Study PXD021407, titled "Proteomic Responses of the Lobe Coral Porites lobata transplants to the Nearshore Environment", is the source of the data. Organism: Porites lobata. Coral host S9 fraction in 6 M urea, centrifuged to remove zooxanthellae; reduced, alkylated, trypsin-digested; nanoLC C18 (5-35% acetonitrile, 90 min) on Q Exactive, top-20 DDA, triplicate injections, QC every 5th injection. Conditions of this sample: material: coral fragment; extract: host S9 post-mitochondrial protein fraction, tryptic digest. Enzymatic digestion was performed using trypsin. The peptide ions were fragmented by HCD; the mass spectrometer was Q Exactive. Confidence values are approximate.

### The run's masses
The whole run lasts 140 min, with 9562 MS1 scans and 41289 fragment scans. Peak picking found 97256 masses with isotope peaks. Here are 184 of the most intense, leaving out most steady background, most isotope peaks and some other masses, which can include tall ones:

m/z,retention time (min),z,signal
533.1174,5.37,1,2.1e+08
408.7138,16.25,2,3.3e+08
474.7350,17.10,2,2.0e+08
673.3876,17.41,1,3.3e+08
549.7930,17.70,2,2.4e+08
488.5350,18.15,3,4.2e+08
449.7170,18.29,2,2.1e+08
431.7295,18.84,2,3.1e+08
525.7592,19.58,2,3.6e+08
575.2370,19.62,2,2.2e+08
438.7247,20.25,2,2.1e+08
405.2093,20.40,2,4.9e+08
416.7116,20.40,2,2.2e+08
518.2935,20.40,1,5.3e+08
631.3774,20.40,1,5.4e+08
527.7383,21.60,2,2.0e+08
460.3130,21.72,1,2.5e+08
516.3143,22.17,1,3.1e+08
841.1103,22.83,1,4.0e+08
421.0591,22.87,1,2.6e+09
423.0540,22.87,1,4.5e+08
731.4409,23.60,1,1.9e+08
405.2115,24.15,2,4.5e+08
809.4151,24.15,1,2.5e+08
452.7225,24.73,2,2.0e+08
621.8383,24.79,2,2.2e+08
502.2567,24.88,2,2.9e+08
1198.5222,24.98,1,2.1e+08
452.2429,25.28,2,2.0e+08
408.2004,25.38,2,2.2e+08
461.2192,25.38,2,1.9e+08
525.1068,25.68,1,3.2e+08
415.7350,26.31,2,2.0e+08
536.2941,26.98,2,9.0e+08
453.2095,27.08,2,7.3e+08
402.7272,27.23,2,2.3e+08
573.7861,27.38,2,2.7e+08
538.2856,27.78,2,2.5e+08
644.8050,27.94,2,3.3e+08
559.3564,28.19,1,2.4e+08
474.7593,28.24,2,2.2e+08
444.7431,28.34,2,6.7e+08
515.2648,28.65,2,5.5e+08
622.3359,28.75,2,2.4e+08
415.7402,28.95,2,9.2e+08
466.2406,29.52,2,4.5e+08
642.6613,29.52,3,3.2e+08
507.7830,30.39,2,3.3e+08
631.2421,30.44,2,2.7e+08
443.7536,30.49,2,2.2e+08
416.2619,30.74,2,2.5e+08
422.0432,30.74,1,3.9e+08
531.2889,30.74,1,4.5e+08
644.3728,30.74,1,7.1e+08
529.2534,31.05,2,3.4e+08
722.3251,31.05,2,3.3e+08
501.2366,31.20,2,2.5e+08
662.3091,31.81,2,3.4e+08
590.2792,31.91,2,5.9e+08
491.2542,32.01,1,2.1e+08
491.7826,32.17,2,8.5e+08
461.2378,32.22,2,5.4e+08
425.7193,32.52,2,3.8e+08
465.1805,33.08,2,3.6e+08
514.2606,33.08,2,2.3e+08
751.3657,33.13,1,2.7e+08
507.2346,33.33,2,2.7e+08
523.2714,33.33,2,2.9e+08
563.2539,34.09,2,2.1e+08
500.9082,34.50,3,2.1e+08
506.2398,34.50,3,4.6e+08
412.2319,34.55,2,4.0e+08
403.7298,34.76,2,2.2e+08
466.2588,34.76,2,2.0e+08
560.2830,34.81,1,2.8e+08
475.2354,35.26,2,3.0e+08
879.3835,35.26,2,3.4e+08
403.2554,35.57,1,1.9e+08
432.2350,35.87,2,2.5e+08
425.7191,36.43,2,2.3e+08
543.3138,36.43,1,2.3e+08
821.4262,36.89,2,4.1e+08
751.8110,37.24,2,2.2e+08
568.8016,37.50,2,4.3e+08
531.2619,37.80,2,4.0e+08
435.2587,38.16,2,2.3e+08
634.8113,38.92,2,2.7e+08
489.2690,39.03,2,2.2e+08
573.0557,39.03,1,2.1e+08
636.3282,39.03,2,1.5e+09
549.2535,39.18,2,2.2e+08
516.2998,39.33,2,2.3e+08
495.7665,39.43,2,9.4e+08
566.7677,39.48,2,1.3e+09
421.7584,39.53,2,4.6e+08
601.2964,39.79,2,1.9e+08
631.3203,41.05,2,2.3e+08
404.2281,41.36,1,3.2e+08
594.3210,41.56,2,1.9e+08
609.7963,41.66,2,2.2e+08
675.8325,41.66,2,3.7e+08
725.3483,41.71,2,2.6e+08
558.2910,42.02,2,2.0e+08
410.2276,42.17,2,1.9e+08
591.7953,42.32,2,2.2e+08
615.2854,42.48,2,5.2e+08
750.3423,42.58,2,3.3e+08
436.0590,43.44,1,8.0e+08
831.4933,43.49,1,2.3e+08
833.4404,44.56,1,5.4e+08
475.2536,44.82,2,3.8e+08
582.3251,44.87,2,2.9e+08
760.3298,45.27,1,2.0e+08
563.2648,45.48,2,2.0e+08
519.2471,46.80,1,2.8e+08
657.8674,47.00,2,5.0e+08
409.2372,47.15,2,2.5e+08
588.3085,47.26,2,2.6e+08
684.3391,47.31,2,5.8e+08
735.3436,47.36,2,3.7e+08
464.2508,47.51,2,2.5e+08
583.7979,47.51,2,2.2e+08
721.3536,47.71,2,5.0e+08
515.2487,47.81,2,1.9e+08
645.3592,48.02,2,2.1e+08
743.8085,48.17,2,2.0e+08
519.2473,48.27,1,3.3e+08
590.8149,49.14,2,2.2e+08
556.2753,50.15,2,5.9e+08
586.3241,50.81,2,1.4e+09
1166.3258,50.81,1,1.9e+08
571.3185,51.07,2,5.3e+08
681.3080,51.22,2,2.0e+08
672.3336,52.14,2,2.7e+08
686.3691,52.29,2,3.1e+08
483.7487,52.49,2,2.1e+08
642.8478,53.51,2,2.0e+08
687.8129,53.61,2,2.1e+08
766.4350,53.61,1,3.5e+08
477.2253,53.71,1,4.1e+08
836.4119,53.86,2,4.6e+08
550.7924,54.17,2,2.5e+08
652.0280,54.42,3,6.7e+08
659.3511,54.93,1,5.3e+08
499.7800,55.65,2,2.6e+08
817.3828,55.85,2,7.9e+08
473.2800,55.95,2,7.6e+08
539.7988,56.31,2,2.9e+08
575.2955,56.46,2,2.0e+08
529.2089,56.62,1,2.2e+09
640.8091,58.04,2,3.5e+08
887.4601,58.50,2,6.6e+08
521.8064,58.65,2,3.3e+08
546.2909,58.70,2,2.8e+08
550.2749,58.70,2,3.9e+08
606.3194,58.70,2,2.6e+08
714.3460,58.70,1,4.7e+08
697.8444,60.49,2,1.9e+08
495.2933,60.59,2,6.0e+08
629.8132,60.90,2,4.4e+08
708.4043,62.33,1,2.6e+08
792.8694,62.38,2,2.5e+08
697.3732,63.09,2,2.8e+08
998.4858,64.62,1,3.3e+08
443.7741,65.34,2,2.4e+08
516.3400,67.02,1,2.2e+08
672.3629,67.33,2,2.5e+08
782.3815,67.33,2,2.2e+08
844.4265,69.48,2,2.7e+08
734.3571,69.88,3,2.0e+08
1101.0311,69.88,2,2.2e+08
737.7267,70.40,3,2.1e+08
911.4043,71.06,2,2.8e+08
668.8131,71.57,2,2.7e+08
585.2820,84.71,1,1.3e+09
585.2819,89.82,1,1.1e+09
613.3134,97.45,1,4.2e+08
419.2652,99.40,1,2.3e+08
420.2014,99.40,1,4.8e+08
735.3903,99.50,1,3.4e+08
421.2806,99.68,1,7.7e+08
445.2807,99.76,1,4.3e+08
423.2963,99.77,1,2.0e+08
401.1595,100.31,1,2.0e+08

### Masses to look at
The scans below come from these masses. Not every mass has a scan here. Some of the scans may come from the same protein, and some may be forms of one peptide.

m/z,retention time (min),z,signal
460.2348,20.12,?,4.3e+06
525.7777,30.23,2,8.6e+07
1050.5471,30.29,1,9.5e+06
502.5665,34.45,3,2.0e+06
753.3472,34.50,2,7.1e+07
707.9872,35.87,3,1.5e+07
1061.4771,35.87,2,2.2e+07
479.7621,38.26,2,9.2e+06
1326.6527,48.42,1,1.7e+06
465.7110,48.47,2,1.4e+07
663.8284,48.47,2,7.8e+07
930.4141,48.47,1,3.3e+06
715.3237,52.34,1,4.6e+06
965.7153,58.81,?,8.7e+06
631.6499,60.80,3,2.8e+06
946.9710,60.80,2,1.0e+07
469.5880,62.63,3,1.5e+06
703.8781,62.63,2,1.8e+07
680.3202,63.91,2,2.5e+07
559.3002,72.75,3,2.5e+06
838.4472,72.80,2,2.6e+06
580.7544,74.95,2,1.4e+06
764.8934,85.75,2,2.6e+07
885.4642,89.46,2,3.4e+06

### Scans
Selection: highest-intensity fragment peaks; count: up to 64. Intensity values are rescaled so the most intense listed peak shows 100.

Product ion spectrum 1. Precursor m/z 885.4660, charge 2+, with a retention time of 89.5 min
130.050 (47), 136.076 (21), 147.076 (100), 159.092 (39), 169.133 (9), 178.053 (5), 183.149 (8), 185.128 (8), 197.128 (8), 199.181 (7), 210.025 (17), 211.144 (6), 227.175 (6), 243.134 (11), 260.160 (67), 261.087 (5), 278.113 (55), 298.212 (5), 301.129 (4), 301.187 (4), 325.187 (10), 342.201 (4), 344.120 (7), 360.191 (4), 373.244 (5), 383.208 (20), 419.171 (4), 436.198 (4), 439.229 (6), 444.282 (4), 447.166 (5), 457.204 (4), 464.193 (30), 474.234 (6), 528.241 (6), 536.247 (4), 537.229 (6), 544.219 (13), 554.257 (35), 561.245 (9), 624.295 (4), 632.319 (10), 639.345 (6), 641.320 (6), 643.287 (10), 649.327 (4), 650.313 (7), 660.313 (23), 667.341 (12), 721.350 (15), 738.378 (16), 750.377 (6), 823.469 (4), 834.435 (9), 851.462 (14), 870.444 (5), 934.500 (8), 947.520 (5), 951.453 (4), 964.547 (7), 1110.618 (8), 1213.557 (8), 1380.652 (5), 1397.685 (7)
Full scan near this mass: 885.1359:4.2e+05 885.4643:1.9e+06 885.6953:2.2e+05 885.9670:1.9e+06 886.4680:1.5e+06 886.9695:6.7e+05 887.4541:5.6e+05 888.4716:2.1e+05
What each peak is:
130.05 y1-NH3
136.08 immonium Y
147.08 y1
159.09 immonium W
169.13 int. PV-CO
183.15 int. PI-CO
185.13 int. IA
197.13 int. PV
199.18 int. LL-CO
211.14 int. PI
227.18 int. LL
243.13 y2-NH3
260.16 y2
261.09 b2-NH3
278.11 b2
298.21 int. IAL
301.13 int. NW
325.19 int. PIN
344.12 int. NND
373.24 y3
383.21 int. WPV
436.20 a3
439.23 int. PINN
444.28 y4
447.17 b3-NH3
457.20 int. INND
464.19 b3
544.22 b4-NH3
554.26 int. PINND
561.25 b4
632.32 a5
643.29 b5-NH3
660.31 b5
667.34 int. PINNDI
870.44 b7
1110.62 y10
1213.56 b10
1380.65 b12-NH3
1397.69 b12
Proposed peptides:
- YNWPVPINNDIALLQ (99%)

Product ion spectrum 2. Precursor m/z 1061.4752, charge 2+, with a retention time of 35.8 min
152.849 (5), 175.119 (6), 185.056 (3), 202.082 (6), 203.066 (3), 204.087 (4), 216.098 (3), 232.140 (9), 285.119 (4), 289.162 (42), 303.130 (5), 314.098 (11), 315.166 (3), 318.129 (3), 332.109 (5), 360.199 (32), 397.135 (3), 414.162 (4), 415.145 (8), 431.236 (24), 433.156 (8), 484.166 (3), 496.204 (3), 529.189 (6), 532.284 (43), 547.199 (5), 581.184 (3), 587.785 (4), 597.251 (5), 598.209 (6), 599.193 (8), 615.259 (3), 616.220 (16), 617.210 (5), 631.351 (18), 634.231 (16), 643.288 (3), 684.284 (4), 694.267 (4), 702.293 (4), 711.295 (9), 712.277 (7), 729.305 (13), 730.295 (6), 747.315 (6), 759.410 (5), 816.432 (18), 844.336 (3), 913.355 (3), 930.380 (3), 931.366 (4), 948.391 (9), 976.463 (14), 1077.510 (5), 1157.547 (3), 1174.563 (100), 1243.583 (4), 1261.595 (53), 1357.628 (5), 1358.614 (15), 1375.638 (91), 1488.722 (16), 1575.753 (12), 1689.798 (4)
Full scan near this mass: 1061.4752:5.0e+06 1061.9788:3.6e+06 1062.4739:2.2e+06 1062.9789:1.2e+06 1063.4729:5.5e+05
What each peak is:
175.12 y1
185.06 b2-H2O
202.08 int. NS
203.07 b2
216.10 int. TN
232.14 y2
285.12 int. TNS-H2O
289.16 y3
303.13 int. TNS
314.10 b3-H2O
315.17 int. NSI
318.13 int. SET
332.11 b3
360.20 y4
415.15 b4-H2O
431.24 y5
433.16 b4
529.19 b5-H2O
532.28 y6
547.20 b5
587.79 y12(2+)
616.22 b6-H2O
617.21 b6-NH3
631.35 y7
634.23 b6
643.29 int. PTC(cam)GQV
729.31 b7-H2O
730.30 b7-NH3
747.32 b7
759.41 y8
816.43 y9
844.34 b8-NH3
930.38 b9-H2O
931.37 b9-NH3
948.39 b9
976.46 y10
1077.51 y11
1174.56 y12
1243.58 y13-H2O
1261.60 y13
1357.63 y14-H2O
1358.61 y14-NH3
1375.64 y14
1488.72 y15
1575.75 y16
1689.80 y17
Proposed peptides:
- DSETNSINSPTC(cam)GQVTAAGGR (99%)

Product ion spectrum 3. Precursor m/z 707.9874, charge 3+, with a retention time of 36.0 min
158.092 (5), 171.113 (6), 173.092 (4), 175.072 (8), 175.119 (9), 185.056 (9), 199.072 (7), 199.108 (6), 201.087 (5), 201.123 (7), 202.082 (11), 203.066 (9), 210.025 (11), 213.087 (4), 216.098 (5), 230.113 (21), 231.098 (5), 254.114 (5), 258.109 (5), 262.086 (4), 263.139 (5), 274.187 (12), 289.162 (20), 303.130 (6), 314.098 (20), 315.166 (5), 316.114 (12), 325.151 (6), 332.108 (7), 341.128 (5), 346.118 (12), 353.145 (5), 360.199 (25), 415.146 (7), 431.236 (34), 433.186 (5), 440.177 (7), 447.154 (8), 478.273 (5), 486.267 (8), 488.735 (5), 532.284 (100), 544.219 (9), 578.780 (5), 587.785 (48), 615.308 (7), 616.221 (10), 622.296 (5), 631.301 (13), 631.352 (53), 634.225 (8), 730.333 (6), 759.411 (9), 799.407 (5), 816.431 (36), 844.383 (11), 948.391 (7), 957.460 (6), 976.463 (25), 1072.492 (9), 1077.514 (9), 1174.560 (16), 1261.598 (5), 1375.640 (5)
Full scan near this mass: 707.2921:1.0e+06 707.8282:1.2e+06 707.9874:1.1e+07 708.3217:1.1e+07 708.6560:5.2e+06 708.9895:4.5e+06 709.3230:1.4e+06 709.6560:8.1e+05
Same neutral mass as scan 2, in a different charge state and at about the same time. Recurring here: scan 2's y8, y9, y10, y11, y12, y12(2+), y13 and y14.
What each peak is:
158.09 y1-NH3
171.11 int. PT-CO
173.09 int. TA
175.07 a2
175.12 y1
185.06 b2-H2O
199.11 int. PT
201.12 int. SI
202.08 int. NS
203.07 b2
213.09 int. ET-H2O
216.10 int. TN
231.10 int. ET
262.09 int. TC(cam)
289.16 y3
303.13 int. TNS
314.10 b3-H2O
315.17 int. NSI
332.11 b3
346.12 int. C(cam)GQ
360.20 y4
415.15 b4-H2O
431.24 y5
488.74 y10(2+)
532.28 y6
544.22 int. PTC(cam)GQ
578.78 y12-H2O(2+)
587.79 y12(2+)
616.22 b6-H2O
622.30 y13-H2O(2+)
631.30 y13(2+)
631.35 y7
634.23 b6
759.41 y8
799.41 y9-NH3
816.43 y9
948.39 b9
976.46 y10
1077.51 y11
1174.56 y12
1261.60 y13
1375.64 y14
Proposed peptides:
- DSETNSINSPTC(cam)GQVTAAGGR (99%)

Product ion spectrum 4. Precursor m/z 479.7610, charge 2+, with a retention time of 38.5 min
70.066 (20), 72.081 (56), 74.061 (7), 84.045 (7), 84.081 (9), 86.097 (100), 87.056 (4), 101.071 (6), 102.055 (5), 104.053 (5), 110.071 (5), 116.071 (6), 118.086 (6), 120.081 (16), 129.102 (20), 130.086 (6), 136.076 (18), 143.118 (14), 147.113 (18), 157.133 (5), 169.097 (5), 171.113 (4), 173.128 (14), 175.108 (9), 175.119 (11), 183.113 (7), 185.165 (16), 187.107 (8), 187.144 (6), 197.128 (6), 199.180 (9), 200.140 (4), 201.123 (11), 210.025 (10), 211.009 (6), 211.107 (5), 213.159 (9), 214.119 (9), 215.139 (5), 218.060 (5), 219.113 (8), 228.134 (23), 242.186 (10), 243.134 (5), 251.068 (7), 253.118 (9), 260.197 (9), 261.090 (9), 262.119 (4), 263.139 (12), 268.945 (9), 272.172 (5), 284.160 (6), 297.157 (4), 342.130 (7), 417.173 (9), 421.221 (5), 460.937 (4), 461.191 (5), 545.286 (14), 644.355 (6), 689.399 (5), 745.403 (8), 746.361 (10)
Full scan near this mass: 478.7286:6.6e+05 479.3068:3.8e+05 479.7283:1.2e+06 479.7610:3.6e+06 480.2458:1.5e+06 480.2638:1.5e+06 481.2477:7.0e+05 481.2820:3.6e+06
What each peak is:
70.07 immonium P
72.08 immonium V
74.06 immonium T
86.10 immonium L/I
87.06 immonium N
175.12 y1
214.12 b2
272.17 y2
297.16 b3-H2O
421.22 y7-H2O(2+)
545.29 y4
644.36 y5
745.40 y6
Proposed peptides:
- VNTVC(cam)LPR (98%)

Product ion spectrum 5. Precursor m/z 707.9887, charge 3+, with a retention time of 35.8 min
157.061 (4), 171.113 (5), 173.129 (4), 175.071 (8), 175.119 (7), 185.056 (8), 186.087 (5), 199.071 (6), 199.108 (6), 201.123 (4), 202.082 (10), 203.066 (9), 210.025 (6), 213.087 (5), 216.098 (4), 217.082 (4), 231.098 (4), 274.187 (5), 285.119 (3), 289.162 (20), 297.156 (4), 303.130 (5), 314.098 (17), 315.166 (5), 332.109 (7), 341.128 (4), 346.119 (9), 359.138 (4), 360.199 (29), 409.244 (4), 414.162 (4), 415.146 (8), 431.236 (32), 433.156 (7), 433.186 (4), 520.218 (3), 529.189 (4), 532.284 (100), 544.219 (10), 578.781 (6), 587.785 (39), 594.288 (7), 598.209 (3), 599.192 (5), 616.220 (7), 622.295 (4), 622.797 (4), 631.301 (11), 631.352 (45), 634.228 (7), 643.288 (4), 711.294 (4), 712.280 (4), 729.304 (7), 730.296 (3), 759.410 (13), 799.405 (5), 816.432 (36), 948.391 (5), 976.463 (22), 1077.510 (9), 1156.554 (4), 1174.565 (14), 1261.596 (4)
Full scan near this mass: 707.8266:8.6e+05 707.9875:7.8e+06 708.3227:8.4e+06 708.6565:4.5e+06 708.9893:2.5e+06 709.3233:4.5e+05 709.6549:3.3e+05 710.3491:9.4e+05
The same precursor as scan 3 and at about the same time. The peaks in common include scan 3's y8, y9, y10, y11, y12, y12(2+), y13 and y13(2+).
What each peak is:
171.11 int. PT-CO
173.13 int. SI-CO
175.07 a2
175.12 y1
185.06 b2-H2O
186.09 int. GQ
199.07 int. SE-H2O
199.11 int. PT
201.12 int. SI
202.08 int. NS
203.07 b2
213.09 int. ET-H2O
216.10 int. TN
217.08 int. SE
231.10 int. ET
285.12 int. TNS-H2O
289.16 y3
297.16 int. NSI-H2O
303.13 int. TNS
314.10 b3-H2O
315.17 int. NSI
332.11 b3
341.13 int. PTC(cam)-H2O
346.12 int. C(cam)GQ
359.14 int. PTC(cam)
360.20 y4
415.15 b4-H2O
431.24 y5
433.16 b4
529.19 b5-H2O
532.28 y6
544.22 int. PTC(cam)GQ
578.78 y12-H2O(2+)
587.79 y12(2+)
616.22 b6-H2O
622.30 y13-H2O(2+)
622.80 y13-H2O(2+)+i
631.30 y13(2+)
631.35 y7
634.23 b6
643.29 int. PTC(cam)GQV
729.30 b7-H2O
730.30 b7-NH3
759.41 y8
799.41 y9-NH3
816.43 y9
948.39 b9
976.46 y10
1077.51 y11
1156.55 y12-H2O
1174.57 y12
1261.60 y13
Proposed peptides:
- DSETNSINSPTC(cam)GQVTAAGGR (99%)

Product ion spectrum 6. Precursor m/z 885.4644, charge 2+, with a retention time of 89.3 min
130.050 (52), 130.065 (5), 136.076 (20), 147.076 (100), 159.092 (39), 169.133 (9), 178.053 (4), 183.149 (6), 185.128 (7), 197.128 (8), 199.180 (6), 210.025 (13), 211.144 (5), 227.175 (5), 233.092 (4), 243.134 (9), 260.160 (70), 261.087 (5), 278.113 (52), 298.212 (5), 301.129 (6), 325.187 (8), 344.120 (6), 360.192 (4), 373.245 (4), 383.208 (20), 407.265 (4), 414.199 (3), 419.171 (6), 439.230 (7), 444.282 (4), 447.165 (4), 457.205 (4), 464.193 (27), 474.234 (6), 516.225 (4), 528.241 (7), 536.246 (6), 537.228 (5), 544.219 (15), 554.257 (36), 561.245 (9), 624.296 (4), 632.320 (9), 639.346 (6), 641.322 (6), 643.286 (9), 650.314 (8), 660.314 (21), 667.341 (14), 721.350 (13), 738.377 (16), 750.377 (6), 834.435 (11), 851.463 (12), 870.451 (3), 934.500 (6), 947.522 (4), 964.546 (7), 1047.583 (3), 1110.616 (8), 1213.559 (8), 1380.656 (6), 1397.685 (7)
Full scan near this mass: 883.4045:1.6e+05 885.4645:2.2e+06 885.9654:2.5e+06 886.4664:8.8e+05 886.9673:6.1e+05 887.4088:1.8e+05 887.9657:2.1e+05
The same precursor as scan 1 and at about the same time. Shared peaks include scan 1's b7, b10, b12, y1, y2, y3, y4 and y10.
What each peak is:
130.05 y1-NH3
136.08 immonium Y
147.08 y1
159.09 immonium W
169.13 int. PV-CO
183.15 int. PI-CO
185.13 int. IA
197.13 int. PV
199.18 int. LL-CO
211.14 int. PI
227.18 int. LL
243.13 y2-NH3
260.16 y2
261.09 b2-NH3
278.11 b2
298.21 int. IAL
301.13 int. NW
325.19 int. PIN
344.12 int. NND
373.25 y3
383.21 int. WPV
407.27 int. PVPI
414.20 int. NDIA
439.23 int. PINN
444.28 y4
447.17 b3-NH3
457.21 int. INND
464.19 b3
544.22 b4-NH3
554.26 int. PINND
561.25 b4
632.32 a5
643.29 b5-NH3
660.31 b5
667.34 int. PINNDI
870.45 b7
1110.62 y10
1213.56 b10
1380.66 b12-NH3
1397.69 b12
Proposed peptides:
- YNWPVPINNDIALLQ (99%)

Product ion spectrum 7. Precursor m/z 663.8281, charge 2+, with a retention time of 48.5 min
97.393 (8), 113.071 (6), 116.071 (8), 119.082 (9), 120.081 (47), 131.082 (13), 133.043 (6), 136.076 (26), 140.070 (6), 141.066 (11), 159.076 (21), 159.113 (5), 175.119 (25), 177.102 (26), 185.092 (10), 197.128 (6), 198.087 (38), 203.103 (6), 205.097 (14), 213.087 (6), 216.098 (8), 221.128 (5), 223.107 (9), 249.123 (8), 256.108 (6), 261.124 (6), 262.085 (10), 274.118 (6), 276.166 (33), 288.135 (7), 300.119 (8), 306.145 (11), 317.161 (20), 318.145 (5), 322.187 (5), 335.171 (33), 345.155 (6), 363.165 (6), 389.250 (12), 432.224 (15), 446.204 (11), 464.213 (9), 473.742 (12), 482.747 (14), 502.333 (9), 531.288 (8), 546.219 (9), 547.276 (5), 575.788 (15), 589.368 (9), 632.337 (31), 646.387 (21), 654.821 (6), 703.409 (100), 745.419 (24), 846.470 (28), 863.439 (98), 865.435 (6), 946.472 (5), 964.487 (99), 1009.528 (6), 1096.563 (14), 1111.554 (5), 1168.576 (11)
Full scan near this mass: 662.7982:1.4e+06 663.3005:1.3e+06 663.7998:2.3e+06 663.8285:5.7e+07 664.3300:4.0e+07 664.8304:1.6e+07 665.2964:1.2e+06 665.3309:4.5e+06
What each peak is:
120.08 immonium F
131.08 a2
133.04 immonium C(cam)
141.07 b2-H2O
159.08 b2
175.12 y1
177.10 int. GF-CO
198.09 b3-H2O
205.10 int. GF
216.10 b3
221.13 int. FT-CO
249.12 int. FT
262.09 int. TC(cam)
276.17 y2
288.14 int. TGF-H2O
306.15 int. TGF
335.17 a4
345.16 b4-H2O
363.17 b4
389.25 y3
432.22 y8(2+)
446.20 b5-H2O
464.21 b5
473.74 y9-H2O(2+)
482.75 y9(2+)
502.33 y4
547.28 y10-H2O(2+)
575.79 y11-H2O(2+)
589.37 y5
646.39 y6
654.82 precursor-H2O(2+)
703.41 y7
863.44 y8
946.47 y9-H2O
964.49 y9
1111.55 y10
1168.58 y11
Proposed peptides:
- GTGFTC(cam)GGSLITR (99%)

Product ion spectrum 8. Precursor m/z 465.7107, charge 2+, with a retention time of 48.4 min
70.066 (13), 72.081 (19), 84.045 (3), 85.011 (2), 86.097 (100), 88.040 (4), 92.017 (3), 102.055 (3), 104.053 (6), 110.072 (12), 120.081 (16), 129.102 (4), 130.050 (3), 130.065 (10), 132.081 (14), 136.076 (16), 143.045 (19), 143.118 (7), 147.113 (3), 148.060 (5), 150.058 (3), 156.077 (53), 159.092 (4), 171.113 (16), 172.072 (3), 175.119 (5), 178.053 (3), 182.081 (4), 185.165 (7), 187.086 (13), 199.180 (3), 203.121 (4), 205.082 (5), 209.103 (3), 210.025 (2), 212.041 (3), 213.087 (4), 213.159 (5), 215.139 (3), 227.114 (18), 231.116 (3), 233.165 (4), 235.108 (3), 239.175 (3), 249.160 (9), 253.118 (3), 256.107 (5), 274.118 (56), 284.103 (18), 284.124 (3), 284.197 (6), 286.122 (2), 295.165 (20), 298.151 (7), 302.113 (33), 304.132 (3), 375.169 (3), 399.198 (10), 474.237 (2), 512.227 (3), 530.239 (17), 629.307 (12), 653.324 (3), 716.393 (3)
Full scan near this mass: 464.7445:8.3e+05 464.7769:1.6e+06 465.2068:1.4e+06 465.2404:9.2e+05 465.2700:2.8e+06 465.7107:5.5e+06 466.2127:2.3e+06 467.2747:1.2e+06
What each peak is:
72.08 immonium V
88.04 a1
104.05 immonium M
110.07 immonium H
156.08 y1
159.09 immonium W
203.12 int. VM-CO
209.10 y2-H2O
227.11 y2
231.12 int. VM
274.12 a2
284.10 b2-H2O
286.12 int. MTA-H2O
298.15 y3
302.11 b2
304.13 int. MTA
375.17 int. MTAA
399.20 y4
512.23 y5-H2O
530.24 y5
629.31 y6
Proposed peptides:
- DWVMTAAH (99%)

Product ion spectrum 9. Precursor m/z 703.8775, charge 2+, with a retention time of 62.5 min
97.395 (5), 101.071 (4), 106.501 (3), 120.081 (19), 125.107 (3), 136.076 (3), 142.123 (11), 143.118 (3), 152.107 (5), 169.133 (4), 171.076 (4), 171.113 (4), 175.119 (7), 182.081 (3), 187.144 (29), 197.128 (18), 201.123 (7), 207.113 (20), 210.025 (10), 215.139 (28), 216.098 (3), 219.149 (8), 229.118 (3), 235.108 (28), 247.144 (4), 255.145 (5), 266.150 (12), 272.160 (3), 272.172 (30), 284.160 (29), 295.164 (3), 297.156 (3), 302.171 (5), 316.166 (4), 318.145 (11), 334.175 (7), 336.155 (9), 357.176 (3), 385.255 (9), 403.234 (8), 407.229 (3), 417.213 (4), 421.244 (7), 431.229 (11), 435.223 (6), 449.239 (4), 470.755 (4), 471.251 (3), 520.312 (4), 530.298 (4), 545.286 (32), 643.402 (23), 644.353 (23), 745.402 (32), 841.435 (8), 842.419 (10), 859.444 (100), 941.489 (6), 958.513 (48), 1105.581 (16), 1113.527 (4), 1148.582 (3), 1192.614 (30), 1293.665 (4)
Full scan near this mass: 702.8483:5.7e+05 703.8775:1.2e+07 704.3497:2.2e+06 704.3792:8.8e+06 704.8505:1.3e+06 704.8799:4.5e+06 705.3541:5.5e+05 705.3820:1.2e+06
Compared with scan 4, this peptide measures about 448.23 Da heavier. The peaks in common include scan 4's y1, y2, y4, y5 and y6.
What each peak is:
120.08 immonium F
175.12 y1
187.14 a2
197.13 b2-H2O
201.12 int. TV
207.11 int. SF-CO
215.14 b2
216.10 int. NT
219.15 int. FV-CO
235.11 int. SF
247.14 int. FV
255.15 y2-NH3
272.17 y2
284.16 b3-H2O
302.17 b3
316.17 int. SFV-H2O
318.15 int. TSF-H2O
334.18 int. SFV
336.16 int. TSF
385.26 y3
421.24 a4
431.23 b4-H2O
435.22 int. TSFV
449.24 b4
470.76 y8-H2O(2+)
471.25 y8-NH3(2+)
530.30 b5-H2O
545.29 y4
644.35 y5
745.40 y6
841.44 y7-H2O
842.42 y7-NH3
859.44 y7
941.49 y8-NH3
958.51 y8
1105.58 y9
1192.61 y10
1293.67 y11
Proposed peptides:
- LTSFVNTVC(cam)LPR (99%)

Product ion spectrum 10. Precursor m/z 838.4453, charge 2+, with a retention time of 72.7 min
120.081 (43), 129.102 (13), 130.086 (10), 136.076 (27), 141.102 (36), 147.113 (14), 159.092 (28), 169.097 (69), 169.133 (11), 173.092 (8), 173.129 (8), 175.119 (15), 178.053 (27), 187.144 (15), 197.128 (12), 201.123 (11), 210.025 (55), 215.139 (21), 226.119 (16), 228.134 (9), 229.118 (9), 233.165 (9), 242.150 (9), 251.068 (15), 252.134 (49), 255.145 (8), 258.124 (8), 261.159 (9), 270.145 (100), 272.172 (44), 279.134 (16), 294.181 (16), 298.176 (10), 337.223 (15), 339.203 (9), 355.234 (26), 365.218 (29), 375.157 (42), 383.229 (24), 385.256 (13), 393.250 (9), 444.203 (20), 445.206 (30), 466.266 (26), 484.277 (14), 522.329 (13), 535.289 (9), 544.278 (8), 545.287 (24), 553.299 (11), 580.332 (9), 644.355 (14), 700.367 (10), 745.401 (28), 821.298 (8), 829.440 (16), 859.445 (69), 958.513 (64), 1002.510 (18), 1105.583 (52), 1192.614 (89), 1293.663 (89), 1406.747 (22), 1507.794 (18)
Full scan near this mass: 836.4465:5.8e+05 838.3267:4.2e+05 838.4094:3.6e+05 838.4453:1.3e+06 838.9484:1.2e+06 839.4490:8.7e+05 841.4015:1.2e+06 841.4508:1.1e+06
Against scan 9, the neutral mass is about 269.14 Da heavier. Recurring here: scan 9's y4, y5, y6, y7, y8, y9, y10 and y11. Moved by the same mass: that scan's b2 to 484.28 (b5 here).
What each peak is:
120.08 immonium F
141.10 a2
169.10 b2
173.09 int. AT
173.13 int. TV-CO
175.12 y1
187.14 int. TL-CO
197.13 int. TL-H2O
201.12 int. TV
215.14 int. TL
242.15 a3
252.13 b3-H2O
255.15 y2-NH3
270.15 b3
272.17 y2
355.23 a4
365.22 b4-H2O
383.23 b4
385.26 y3
466.27 b5-H2O
484.28 b5
545.29 y4
553.30 y9(2+)
644.36 y5
700.37 b7-H2O
745.40 y6
829.44 precursor-H2O(2+)
859.45 y7
958.51 y8
1105.58 y9
1192.61 y10
1293.66 y11
1406.75 y12
1507.79 y13
Proposed peptides:
- PATLTSFVNTVC(cam)LPR (99%)

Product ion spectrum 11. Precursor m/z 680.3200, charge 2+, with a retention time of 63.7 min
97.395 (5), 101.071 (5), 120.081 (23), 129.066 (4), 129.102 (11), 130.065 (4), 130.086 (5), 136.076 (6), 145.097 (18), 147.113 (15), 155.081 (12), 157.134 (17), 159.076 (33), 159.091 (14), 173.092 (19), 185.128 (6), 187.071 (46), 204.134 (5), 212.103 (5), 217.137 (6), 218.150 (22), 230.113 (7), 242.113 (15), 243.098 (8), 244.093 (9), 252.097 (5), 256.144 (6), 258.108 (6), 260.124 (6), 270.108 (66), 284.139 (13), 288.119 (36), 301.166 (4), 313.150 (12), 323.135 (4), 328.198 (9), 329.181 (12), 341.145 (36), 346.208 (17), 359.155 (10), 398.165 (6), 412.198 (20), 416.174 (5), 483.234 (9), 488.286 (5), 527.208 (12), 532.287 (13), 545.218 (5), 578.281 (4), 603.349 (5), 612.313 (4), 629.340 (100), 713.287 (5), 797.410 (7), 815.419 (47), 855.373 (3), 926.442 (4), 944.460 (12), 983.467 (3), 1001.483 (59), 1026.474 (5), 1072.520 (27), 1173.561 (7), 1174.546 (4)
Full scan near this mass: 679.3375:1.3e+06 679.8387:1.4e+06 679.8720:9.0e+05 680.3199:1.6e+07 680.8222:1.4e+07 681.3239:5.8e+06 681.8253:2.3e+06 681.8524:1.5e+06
What each peak is:
101.07 immonium Q
129.07 int. AG
129.10 y1-H2O
130.09 y1-NH3
145.10 int. AT-CO
147.11 y1
155.08 int. AT-H2O
159.08 a2
159.09 immonium W
173.09 int. AT
187.07 b2
212.10 int. TAG-H2O
218.15 y2
230.11 int. TAG
256.14 int. WP-CO
258.11 int. AGE
260.12 a3
270.11 b3-H2O
284.14 int. WP
288.12 b3
328.20 y3-H2O
329.18 y3-NH3
341.15 b4-H2O
346.21 y3
359.16 b4
398.17 b5-H2O
412.20 int. PWQ
416.17 b5
483.23 int. PWQA
527.21 b6-H2O
532.29 y4
545.22 b6
578.28 y10-H2O(2+)
612.31 y5-NH3
629.34 y5
713.29 b7-H2O
815.42 y6
944.46 y7
983.47 y8-H2O
1001.48 y8
1072.52 y9
1173.56 y10
Proposed peptides:
- DATAGEWPWQAK (99%)

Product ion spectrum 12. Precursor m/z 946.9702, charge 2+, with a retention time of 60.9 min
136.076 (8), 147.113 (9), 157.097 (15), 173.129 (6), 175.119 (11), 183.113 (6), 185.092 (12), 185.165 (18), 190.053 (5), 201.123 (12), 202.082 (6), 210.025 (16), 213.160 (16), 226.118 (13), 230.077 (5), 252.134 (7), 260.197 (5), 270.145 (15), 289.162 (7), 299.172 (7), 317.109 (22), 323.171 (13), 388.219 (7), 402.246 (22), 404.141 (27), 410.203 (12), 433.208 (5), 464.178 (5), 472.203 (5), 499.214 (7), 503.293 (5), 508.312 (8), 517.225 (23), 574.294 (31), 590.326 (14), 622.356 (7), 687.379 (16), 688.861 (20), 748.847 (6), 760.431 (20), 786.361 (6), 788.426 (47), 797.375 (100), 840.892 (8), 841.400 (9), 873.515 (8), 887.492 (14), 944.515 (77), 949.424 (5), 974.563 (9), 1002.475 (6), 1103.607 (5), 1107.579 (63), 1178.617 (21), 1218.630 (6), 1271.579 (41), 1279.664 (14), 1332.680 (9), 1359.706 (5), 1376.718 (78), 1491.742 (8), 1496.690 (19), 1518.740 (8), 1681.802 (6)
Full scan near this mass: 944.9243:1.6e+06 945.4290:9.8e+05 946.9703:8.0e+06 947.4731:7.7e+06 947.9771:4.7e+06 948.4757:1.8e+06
What each peak is:
136.08 immonium Y
157.10 int. GV
173.13 a2
175.12 y1
183.11 b2-H2O
201.12 b2
202.08 int. SN
230.08 int. ND
270.15 b3-H2O
289.16 y2
317.11 int. SND
402.25 y3
404.14 int. SSND
433.21 int. PTAY
499.21 b5-H2O
517.23 b5
574.29 y5
687.38 y6
688.86 y13(2+)
786.36 b8
788.43 y7
887.49 y8
944.52 y9
949.42 b9
1107.58 y10
1178.62 y11
1279.66 y12
1376.72 y13
1491.74 y14
Proposed peptides:
- ISSNDPTAYGVTLGDLNR (99%)

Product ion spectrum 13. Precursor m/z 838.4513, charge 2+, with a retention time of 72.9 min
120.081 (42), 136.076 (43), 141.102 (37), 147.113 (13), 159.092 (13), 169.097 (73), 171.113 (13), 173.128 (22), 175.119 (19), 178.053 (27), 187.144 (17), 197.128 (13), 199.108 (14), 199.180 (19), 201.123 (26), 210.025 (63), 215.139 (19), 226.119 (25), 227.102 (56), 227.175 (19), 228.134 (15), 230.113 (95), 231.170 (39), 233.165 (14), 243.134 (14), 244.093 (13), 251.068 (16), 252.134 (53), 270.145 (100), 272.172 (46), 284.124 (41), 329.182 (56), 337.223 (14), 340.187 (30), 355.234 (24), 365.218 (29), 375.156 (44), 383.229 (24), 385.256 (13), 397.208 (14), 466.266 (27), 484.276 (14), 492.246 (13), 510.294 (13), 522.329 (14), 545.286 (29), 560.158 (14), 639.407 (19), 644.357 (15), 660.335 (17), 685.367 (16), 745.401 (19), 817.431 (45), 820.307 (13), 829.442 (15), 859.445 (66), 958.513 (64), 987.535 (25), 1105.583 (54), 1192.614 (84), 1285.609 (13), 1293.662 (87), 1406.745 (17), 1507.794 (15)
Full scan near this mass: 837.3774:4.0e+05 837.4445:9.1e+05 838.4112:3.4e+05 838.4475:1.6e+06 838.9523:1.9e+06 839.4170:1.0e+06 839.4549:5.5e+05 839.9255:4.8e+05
Same precursor as scan 10 and at about the same time. The peaks in common include that scan's y6, y7, y8, y9, y10, y11, y12 and y13.
What each peak is:
120.08 immonium F
141.10 a2
169.10 b2
173.13 int. TV-CO
175.12 y1
187.14 int. TL-CO
197.13 int. TL-H2O
201.12 int. TV
215.14 int. TL
252.13 b3-H2O
270.15 b3
272.17 y2
355.23 a4
365.22 b4-H2O
383.23 b4
385.26 y3
466.27 b5-H2O
484.28 b5
545.29 y4
644.36 y5
745.40 y6
829.44 precursor-H2O(2+)
859.45 y7
958.51 y8
1105.58 y9
1192.61 y10
1293.66 y11
1406.75 y12
1507.79 y13
Proposed peptides:
- PATLTSFVNTVC(cam)LPR (90%)

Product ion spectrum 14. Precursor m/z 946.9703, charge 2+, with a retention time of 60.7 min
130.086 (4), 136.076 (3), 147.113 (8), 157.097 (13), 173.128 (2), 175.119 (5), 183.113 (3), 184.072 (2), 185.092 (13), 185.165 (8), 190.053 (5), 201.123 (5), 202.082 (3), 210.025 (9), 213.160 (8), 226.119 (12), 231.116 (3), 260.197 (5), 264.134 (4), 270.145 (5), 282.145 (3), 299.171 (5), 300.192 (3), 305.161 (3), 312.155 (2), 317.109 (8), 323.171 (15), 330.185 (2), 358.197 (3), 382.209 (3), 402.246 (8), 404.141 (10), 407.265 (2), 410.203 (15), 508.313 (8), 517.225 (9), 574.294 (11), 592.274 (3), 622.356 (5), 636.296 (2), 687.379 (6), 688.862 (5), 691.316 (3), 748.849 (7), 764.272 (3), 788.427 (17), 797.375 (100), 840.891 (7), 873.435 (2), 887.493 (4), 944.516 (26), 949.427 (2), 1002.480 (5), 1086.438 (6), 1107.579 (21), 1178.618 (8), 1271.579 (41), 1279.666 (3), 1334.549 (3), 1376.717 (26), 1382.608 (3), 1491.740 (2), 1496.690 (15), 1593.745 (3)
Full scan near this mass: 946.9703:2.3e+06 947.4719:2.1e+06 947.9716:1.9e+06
The same precursor as scan 12 and at about the same time. Shared peaks include scan 12's y8, y9, y10, y11, y12, y13, y13(2+) and y14.
What each peak is:
136.08 immonium Y
173.13 a2
175.12 y1
183.11 b2-H2O
201.12 b2
270.15 b3-H2O
317.11 int. SND
402.25 y3
404.14 int. SSND
517.23 b5
574.29 y5
687.38 y6
688.86 y13(2+)
788.43 y7
887.49 y8
944.52 y9
949.43 b9
1107.58 y10
1178.62 y11
1279.67 y12
1376.72 y13
1491.74 y14
Proposed peptides:
- ISSNDPTAYGVTLGDLNR (99%)

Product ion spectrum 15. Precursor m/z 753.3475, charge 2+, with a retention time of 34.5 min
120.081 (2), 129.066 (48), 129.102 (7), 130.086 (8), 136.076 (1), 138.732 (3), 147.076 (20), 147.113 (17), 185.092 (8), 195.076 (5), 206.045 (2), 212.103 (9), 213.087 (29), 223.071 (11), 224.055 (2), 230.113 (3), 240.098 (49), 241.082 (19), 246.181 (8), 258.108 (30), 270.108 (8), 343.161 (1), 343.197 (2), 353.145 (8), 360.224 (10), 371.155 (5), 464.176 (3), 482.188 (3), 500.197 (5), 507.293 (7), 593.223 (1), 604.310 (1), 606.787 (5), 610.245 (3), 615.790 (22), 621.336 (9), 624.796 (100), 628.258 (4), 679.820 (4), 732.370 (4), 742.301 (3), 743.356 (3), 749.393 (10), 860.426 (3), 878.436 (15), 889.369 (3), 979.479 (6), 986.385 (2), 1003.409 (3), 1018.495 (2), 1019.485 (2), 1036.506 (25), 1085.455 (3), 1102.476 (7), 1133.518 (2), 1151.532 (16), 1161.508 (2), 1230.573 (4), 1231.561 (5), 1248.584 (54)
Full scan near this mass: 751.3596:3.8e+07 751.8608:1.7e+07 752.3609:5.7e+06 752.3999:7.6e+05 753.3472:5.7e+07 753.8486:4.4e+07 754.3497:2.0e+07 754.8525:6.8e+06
What each peak is:
120.08 immonium F
129.10 y1-H2O
130.09 y1-NH3
147.11 y1
185.09 int. PD-CO
213.09 int. PD
230.11 a2
240.10 b2-H2O
241.08 b2-NH3
246.18 y2
258.11 b2
270.11 int. PDG
343.20 y3-NH3
360.22 y3
371.16 int. PDGT
500.20 int. PDGTE
507.29 y4
604.31 y5-NH3
610.25 b6-H2O
615.79 y11-H2O(2+)
621.34 y5
624.80 y11(2+)
628.26 b6
679.82 y12-H2O(2+)
732.37 y6-NH3
749.39 y6
860.43 y7-H2O
878.44 y7
979.48 y8
1018.50 y9-H2O
1019.49 y9-NH3
1036.51 y9
1133.52 y10-H2O
1151.53 y10
1230.57 y11-H2O
1231.56 y11-NH3
1248.58 y11
Proposed peptides:
- EQPDGTEQNFNVK (99%)

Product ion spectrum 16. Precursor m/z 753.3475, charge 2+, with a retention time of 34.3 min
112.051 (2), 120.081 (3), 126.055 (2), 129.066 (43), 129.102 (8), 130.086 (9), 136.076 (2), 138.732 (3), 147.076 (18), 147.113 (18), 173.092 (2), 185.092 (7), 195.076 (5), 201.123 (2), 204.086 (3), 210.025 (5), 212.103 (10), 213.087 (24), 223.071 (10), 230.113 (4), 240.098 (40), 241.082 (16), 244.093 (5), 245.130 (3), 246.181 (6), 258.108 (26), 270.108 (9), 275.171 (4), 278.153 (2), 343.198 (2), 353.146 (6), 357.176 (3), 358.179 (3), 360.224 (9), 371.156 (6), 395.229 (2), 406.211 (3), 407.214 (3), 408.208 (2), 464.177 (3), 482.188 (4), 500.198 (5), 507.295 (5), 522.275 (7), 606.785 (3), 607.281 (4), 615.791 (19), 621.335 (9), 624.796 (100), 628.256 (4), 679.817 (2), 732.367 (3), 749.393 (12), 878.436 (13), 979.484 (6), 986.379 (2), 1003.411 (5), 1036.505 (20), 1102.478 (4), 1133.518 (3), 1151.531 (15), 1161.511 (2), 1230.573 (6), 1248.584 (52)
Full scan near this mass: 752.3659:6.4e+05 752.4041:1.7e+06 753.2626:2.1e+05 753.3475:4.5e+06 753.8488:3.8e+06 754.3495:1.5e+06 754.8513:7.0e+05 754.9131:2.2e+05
Same precursor as scan 15 and at about the same time. The peaks in common include scan 15's y5, y6, y7, y8, y9, y10, y11 and y11(2+).
What each peak is:
120.08 immonium F
129.10 y1-H2O
130.09 y1-NH3
147.11 y1
185.09 int. PD-CO
213.09 int. PD
230.11 a2
240.10 b2-H2O
241.08 b2-NH3
246.18 y2
258.11 b2
270.11 int. PDG
343.20 y3-NH3
360.22 y3
371.16 int. PDGT
500.20 int. PDGTE
507.30 y4
615.79 y11-H2O(2+)
621.34 y5
624.80 y11(2+)
628.26 b6
679.82 y12-H2O(2+)
732.37 y6-NH3
749.39 y6
878.44 y7
979.48 y8
1036.51 y9
1133.52 y10-H2O
1151.53 y10
1230.57 y11-H2O
1248.58 y11
Proposed peptides:
- EQPDGTEQNFNVK (99%)

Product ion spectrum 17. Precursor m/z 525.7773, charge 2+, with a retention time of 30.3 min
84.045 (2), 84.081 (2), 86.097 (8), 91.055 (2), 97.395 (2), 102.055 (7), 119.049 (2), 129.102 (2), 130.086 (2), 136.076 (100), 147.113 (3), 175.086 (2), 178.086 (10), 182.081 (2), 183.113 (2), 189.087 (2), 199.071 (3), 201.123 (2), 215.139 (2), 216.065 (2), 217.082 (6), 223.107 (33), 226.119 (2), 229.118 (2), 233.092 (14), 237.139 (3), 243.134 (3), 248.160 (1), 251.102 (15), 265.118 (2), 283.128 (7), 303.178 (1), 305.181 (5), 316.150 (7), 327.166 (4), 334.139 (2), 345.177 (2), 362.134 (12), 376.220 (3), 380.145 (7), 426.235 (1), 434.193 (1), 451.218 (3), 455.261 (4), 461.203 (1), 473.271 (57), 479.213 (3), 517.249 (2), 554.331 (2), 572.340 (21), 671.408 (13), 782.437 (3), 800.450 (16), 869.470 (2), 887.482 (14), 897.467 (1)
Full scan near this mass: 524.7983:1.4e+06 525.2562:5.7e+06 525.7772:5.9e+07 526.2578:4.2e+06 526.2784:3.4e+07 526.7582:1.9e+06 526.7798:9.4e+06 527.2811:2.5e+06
What each peak is:
84.05 immonium E-H2O
84.08 immonium K-NH3
102.06 immonium E
129.10 y1-H2O
130.09 y1-NH3
136.08 immonium Y
147.11 y1
189.09 int. SE-CO
199.07 int. SE-H2O
201.12 int. EV-CO
217.08 int. SE
223.11 a2
226.12 int. PAG
229.12 int. EV
233.09 b2-H2O
237.14 y5(2+)
248.16 y2
251.10 b2
305.18 y3
316.15 int. SEV
327.17 int. PAGT
362.13 b3-H2O
376.22 y4
380.15 b3
451.22 a4
455.26 y5-H2O
461.20 b4-H2O
473.27 y5
479.21 b4
554.33 y6-H2O
572.34 y6
671.41 y7
782.44 y8-H2O
800.45 y8
869.47 y9-H2O
887.48 y9
Proposed peptides:
- YSEVVPAGTK (99%)

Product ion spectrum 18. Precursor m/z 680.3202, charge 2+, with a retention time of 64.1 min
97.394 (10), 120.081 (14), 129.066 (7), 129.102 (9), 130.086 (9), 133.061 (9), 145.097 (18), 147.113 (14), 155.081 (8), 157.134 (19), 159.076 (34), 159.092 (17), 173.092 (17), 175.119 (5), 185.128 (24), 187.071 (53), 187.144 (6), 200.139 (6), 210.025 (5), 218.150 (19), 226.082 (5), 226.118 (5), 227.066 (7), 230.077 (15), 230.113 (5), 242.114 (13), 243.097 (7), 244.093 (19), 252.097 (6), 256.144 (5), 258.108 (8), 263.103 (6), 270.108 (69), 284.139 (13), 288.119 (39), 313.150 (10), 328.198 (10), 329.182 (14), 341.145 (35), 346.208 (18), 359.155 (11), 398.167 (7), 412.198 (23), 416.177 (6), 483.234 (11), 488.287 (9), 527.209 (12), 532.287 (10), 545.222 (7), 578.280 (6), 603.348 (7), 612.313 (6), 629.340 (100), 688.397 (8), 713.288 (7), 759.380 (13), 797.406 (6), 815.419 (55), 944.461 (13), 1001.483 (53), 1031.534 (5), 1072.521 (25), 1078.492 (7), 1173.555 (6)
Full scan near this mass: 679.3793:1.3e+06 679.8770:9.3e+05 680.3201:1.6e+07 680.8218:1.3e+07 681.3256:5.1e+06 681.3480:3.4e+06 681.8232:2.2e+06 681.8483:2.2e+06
The same precursor as scan 11 and at about the same time. The peaks in common include that scan's y2, y3, y4, y5, y6, y7, y8 and y9.
What each peak is:
129.07 int. AG
129.10 y1-H2O
130.09 y1-NH3
145.10 int. AT-CO
147.11 y1
155.08 int. AT-H2O
159.08 a2
159.09 immonium W
173.09 int. AT
187.07 b2
200.14 y2-H2O
218.15 y2
230.11 int. TAG
256.14 int. WP-CO
258.11 int. AGE
270.11 b3-H2O
284.14 int. WP
288.12 b3
328.20 y3-H2O
329.18 y3-NH3
341.15 b4-H2O
346.21 y3
359.16 b4
398.17 b5-H2O
412.20 int. PWQ
416.18 b5
483.23 int. PWQA
527.21 b6-H2O
532.29 y4
545.22 b6
578.28 y10-H2O(2+)
612.31 y5-NH3
629.34 y5
713.29 b7-H2O
815.42 y6
944.46 y7
1001.48 y8
1072.52 y9
Proposed peptides:
- DATAGEWPWQAK (99%)

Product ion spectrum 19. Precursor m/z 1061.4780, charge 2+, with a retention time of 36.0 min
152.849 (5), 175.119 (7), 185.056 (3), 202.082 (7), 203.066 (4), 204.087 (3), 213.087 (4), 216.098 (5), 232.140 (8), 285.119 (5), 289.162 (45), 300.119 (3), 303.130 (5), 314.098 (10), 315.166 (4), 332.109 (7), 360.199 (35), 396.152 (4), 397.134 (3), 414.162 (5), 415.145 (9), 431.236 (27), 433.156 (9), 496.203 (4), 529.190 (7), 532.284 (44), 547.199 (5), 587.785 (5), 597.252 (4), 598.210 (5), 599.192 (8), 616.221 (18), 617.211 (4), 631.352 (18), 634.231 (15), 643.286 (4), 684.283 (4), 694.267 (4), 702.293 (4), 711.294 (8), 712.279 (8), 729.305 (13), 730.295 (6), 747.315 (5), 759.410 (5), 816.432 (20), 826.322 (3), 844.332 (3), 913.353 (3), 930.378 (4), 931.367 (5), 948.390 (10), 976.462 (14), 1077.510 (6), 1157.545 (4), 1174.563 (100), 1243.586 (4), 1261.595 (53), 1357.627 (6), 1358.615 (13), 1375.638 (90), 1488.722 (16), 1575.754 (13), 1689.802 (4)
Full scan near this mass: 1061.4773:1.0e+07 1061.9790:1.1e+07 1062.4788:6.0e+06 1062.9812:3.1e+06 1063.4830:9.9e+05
Same neutral mass as scan 3, at another charge and at about the same time. Recurring here: that scan's y8, y9, y10, y11, y12, y12(2+), y13 and y14.
What each peak is:
175.12 y1
185.06 b2-H2O
202.08 int. NS
203.07 b2
216.10 int. TN
232.14 y2
285.12 int. TNS-H2O
289.16 y3
303.13 int. TNS
314.10 b3-H2O
315.17 int. NSI
332.11 b3
360.20 y4
415.15 b4-H2O
431.24 y5
433.16 b4
529.19 b5-H2O
532.28 y6
547.20 b5
587.79 y12(2+)
616.22 b6-H2O
631.35 y7
634.23 b6
643.29 int. PTC(cam)GQV
729.31 b7-H2O
730.30 b7-NH3
747.32 b7
759.41 y8
816.43 y9
844.33 b8-NH3
930.38 b9-H2O
931.37 b9-NH3
948.39 b9
976.46 y10
1077.51 y11
1157.55 y12-NH3
1174.56 y12
1243.59 y13-H2O
1261.60 y13
1357.63 y14-H2O
1358.62 y14-NH3
1375.64 y14
1488.72 y15
1575.75 y16
1689.80 y17
Proposed peptides:
- DSETNSINSPTC(cam)GQVTAAGGR (99%)

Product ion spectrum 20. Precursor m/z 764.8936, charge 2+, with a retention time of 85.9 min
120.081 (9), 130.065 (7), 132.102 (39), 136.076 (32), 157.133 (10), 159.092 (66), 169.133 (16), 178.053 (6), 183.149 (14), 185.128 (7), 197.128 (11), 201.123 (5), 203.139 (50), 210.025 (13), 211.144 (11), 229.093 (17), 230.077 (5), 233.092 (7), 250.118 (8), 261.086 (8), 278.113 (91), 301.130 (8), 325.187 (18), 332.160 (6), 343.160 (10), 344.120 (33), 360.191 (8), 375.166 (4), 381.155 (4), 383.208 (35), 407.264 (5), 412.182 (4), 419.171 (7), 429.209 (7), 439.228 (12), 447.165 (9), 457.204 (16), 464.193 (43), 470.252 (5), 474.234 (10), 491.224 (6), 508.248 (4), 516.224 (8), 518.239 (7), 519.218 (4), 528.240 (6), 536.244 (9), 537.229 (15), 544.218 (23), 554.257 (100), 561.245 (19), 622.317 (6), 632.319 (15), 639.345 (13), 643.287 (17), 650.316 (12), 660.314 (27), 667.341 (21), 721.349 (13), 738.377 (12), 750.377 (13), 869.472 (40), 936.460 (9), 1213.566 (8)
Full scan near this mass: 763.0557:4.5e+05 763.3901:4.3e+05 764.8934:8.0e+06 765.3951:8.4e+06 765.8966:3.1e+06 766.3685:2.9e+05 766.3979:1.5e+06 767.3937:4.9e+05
Against scan 6, this peptide measures about 241.14 Da lighter. The peaks in common include that scan's b2, b3, b4, b5 and b10. Moved by the same mass: scan 6's y3 to 132.10 (y1 here), y4 to 203.14 (y2 here), y10 to 869.47 (y8 here).
What each peak is:
132.10 y1
136.08 immonium Y
159.09 immonium W
169.13 int. PV-CO
183.15 int. PI-CO
185.13 y2-H2O
197.13 int. PV
203.14 y2
211.14 int. PI
229.09 int. NN
230.08 int. ND
250.12 a2
261.09 b2-NH3
278.11 b2
301.13 int. NW
325.19 int. PIN
343.16 int. NDI
344.12 int. NND
383.21 int. WPV
407.26 int. PVPI
439.23 int. PINN
447.17 b3-NH3
457.20 int. INND
464.19 b3
544.22 b4-NH3
554.26 int. PINND
561.25 b4
632.32 a5
643.29 b5-NH3
660.31 b5
667.34 int. PINNDI
869.47 y8
1213.57 b10
Proposed peptides:
- YNWPVPINNDIAL (99%)

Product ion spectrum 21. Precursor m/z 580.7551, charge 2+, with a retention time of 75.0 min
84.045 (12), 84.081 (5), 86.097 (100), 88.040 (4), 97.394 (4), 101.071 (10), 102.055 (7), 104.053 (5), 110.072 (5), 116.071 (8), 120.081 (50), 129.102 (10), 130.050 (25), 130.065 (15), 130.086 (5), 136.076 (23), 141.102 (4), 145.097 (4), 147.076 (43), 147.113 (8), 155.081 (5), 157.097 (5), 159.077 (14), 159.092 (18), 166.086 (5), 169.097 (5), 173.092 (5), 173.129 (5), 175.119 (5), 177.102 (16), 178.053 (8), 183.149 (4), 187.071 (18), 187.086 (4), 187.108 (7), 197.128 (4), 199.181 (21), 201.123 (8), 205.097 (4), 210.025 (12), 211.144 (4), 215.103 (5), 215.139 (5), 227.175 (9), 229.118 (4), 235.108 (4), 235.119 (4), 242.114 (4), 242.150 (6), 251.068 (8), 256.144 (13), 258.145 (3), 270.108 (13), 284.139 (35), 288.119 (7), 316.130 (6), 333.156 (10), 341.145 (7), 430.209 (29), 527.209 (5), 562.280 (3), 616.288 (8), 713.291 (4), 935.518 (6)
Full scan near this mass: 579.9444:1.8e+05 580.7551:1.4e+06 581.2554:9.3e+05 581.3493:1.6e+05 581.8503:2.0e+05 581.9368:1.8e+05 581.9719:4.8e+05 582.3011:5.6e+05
Relative to scan 11, this peptide measures about 199.13 Da lighter. The peaks in common include scan 11's b2 and b3. Moved by the same mass: that scan's y3 to 147.08 (y1 here), y4 to 333.16 (y2 here), y5 to 430.21 (y3 here), y6 to 616.29 (y4 here).
What each peak is:
84.05 immonium E-H2O
88.04 a1
101.07 immonium Q
102.06 immonium E
130.05 y1-NH3
147.08 y1
159.08 a2
159.09 immonium W
187.07 b2
270.11 b3-H2O
288.12 b3
316.13 y2-NH3
333.16 y2
341.15 b4-H2O
430.21 y3
527.21 b6-H2O
616.29 y4
713.29 b7-H2O
Proposed peptides:
- DATAGEWPWQ (99%)

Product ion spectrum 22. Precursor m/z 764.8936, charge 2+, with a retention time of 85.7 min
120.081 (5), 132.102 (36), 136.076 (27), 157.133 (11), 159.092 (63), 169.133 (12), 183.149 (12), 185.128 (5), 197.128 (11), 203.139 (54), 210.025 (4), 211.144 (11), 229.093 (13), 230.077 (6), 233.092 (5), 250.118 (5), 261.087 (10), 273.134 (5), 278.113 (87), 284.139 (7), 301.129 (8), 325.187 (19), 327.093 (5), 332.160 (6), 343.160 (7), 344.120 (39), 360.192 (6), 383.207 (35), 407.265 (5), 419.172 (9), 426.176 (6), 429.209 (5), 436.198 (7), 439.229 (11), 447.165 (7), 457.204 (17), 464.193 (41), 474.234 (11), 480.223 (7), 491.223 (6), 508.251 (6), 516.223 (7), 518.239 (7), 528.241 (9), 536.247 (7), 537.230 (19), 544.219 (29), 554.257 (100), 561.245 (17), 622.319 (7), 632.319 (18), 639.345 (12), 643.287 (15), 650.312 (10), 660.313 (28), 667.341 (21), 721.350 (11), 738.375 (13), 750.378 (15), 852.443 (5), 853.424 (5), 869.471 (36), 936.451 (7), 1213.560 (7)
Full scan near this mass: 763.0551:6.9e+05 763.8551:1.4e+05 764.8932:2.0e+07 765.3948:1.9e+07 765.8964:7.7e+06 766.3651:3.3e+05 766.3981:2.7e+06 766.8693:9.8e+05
The same precursor as scan 20 and at about the same time. Recurring here: scan 20's b2, b3, b4, b5, b10, y1, y2 and y8.
What each peak is:
132.10 y1
136.08 immonium Y
159.09 immonium W
169.13 int. PV-CO
183.15 int. PI-CO
185.13 y2-H2O
197.13 int. PV
203.14 y2
211.14 int. PI
229.09 int. NN
230.08 int. ND
250.12 a2
261.09 b2-NH3
273.13 int. NW-CO
278.11 b2
284.14 int. WP
301.13 int. NW
325.19 int. PIN
343.16 int. NDI
344.12 int. NND
383.21 int. WPV
407.27 int. PVPI
436.20 a3
439.23 int. PINN
447.17 b3-NH3
457.20 int. INND
464.19 b3
544.22 b4-NH3
554.26 int. PINND
561.25 b4
632.32 a5
643.29 b5-NH3
660.31 b5
667.34 int. PINNDI
852.44 b7-H2O
853.42 b7-NH3
869.47 y8
1213.56 b10
Proposed peptides:
- YNWPVPINNDIAL (99%)

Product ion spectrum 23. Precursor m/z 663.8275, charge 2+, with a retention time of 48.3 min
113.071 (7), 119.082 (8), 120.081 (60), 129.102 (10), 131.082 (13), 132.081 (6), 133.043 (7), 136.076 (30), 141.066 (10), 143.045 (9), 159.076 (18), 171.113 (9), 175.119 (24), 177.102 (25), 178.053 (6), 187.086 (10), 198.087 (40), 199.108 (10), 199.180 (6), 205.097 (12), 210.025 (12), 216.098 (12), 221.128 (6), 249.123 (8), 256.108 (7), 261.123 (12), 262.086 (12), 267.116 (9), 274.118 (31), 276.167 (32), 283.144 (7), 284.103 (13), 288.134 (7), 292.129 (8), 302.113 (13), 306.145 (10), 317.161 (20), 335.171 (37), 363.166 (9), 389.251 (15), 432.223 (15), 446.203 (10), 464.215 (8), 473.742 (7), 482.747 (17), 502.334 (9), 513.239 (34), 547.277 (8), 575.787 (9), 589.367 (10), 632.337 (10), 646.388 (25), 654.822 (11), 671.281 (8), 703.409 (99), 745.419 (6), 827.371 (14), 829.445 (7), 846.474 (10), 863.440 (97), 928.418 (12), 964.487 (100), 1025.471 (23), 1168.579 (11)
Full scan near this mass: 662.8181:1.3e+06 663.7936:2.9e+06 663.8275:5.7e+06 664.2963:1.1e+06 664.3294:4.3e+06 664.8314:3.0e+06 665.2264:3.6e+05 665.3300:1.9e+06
The same precursor as scan 7 and at about the same time. Recurring here: scan 7's y5, y6, y7, y8, y8(2+), y9, y9(2+) and y11.
What each peak is:
120.08 immonium F
131.08 a2
133.04 immonium C(cam)
141.07 b2-H2O
159.08 b2
175.12 y1
177.10 int. GF-CO
198.09 b3-H2O
205.10 int. GF
216.10 b3
221.13 int. FT-CO
249.12 int. FT
262.09 int. TC(cam)
276.17 y2
288.13 int. TGF-H2O
306.15 int. TGF
335.17 a4
363.17 b4
389.25 y3
432.22 y8(2+)
446.20 b5-H2O
464.22 b5
473.74 y9-H2O(2+)
482.75 y9(2+)
502.33 y4
547.28 y10-H2O(2+)
575.79 y11-H2O(2+)
589.37 y5
646.39 y6
654.82 precursor-H2O(2+)
703.41 y7
863.44 y8
964.49 y9
1168.58 y11
Proposed peptides:
- GTGFTC(cam)GGSLITR (99%)

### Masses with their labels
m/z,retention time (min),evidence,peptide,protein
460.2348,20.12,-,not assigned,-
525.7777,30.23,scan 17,YSEVVPAGTK,Peptidase S1 domain-containing protein (A0ABN8MUU0)
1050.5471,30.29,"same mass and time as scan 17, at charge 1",YSEVVPAGTK,Peptidase S1 domain-containing protein (A0ABN8MUU0)
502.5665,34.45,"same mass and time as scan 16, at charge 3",EQPDGTEQNFNVK,Peptidase S1 domain-containing protein (A0ABN8MUU0)
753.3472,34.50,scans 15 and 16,EQPDGTEQNFNVK,Peptidase S1 domain-containing protein (A0ABN8MUU0)
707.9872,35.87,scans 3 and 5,DSETNSINSPTC(cam)GQVTAAGGR,Peptidase S1 domain-containing protein (A0ABN8MUU0)
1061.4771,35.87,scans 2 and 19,DSETNSINSPTC(cam)GQVTAAGGR,Peptidase S1 domain-containing protein (A0ABN8MUU0)
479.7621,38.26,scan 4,VNTVC(cam)LPR,Peptidase S1 domain-containing protein (A0ABN8MUU0)
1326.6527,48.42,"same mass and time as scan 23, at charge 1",GTGFTC(cam)GGSLITR,Peptidase S1 domain-containing protein (A0ABN8MUU0)
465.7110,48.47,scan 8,DWVMTAAH,Peptidase S1 domain-containing protein (A0ABN8MUU0)
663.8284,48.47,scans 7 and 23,GTGFTC(cam)GGSLITR,Peptidase S1 domain-containing protein (A0ABN8MUU0)
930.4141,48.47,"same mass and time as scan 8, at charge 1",DWVMTAAH,Peptidase S1 domain-containing protein (A0ABN8MUU0)
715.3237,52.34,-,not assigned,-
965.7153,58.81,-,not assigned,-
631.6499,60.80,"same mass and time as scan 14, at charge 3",ISSNDPTAYGVTLGDLNR,Peptidase S1 domain-containing protein (A0ABN8MUU0)
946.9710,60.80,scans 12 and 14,ISSNDPTAYGVTLGDLNR,Peptidase S1 domain-containing protein (A0ABN8MUU0)
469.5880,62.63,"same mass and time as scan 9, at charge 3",LTSFVNTVC(cam)LPR,Peptidase S1 domain-containing protein (A0ABN8MUU0)
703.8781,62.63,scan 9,LTSFVNTVC(cam)LPR,Peptidase S1 domain-containing protein (A0ABN8MUU0)
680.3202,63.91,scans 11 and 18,DATAGEWPWQAK,Peptidase S1 domain-containing protein (A0ABN8MUU0)
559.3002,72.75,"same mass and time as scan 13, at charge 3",PATLTSFVNTVC(cam)LPR,Peptidase S1 domain-containing protein (A0ABN8MUU0)
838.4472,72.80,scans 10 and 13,PATLTSFVNTVC(cam)LPR,Peptidase S1 domain-containing protein (A0ABN8MUU0)
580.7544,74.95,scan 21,DATAGEWPWQ,Peptidase S1 domain-containing protein (A0ABN8MUU0)
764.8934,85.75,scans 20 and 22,YNWPVPINNDIAL,Peptidase S1 domain-containing protein (A0ABN8MUU0)
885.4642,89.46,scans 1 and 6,YNWPVPINNDIALLQ,Peptidase S1 domain-containing protein (A0ABN8MUU0)

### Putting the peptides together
- Scans 1, 2, 3, 4, 5, 6, 7, 8, 9, 10, 11, 12, 13, 14, 15, 16, 17, 18, 19, 20, 21, 22 and 23: 13 peptides of Peptidase S1 domain-containing protein (PLOB_00016571, A0ABN8MUU0). These scans cover residues 43-63, 69-80, 85-105, 107-137, 145-159 and 163-187 of its 307 residues.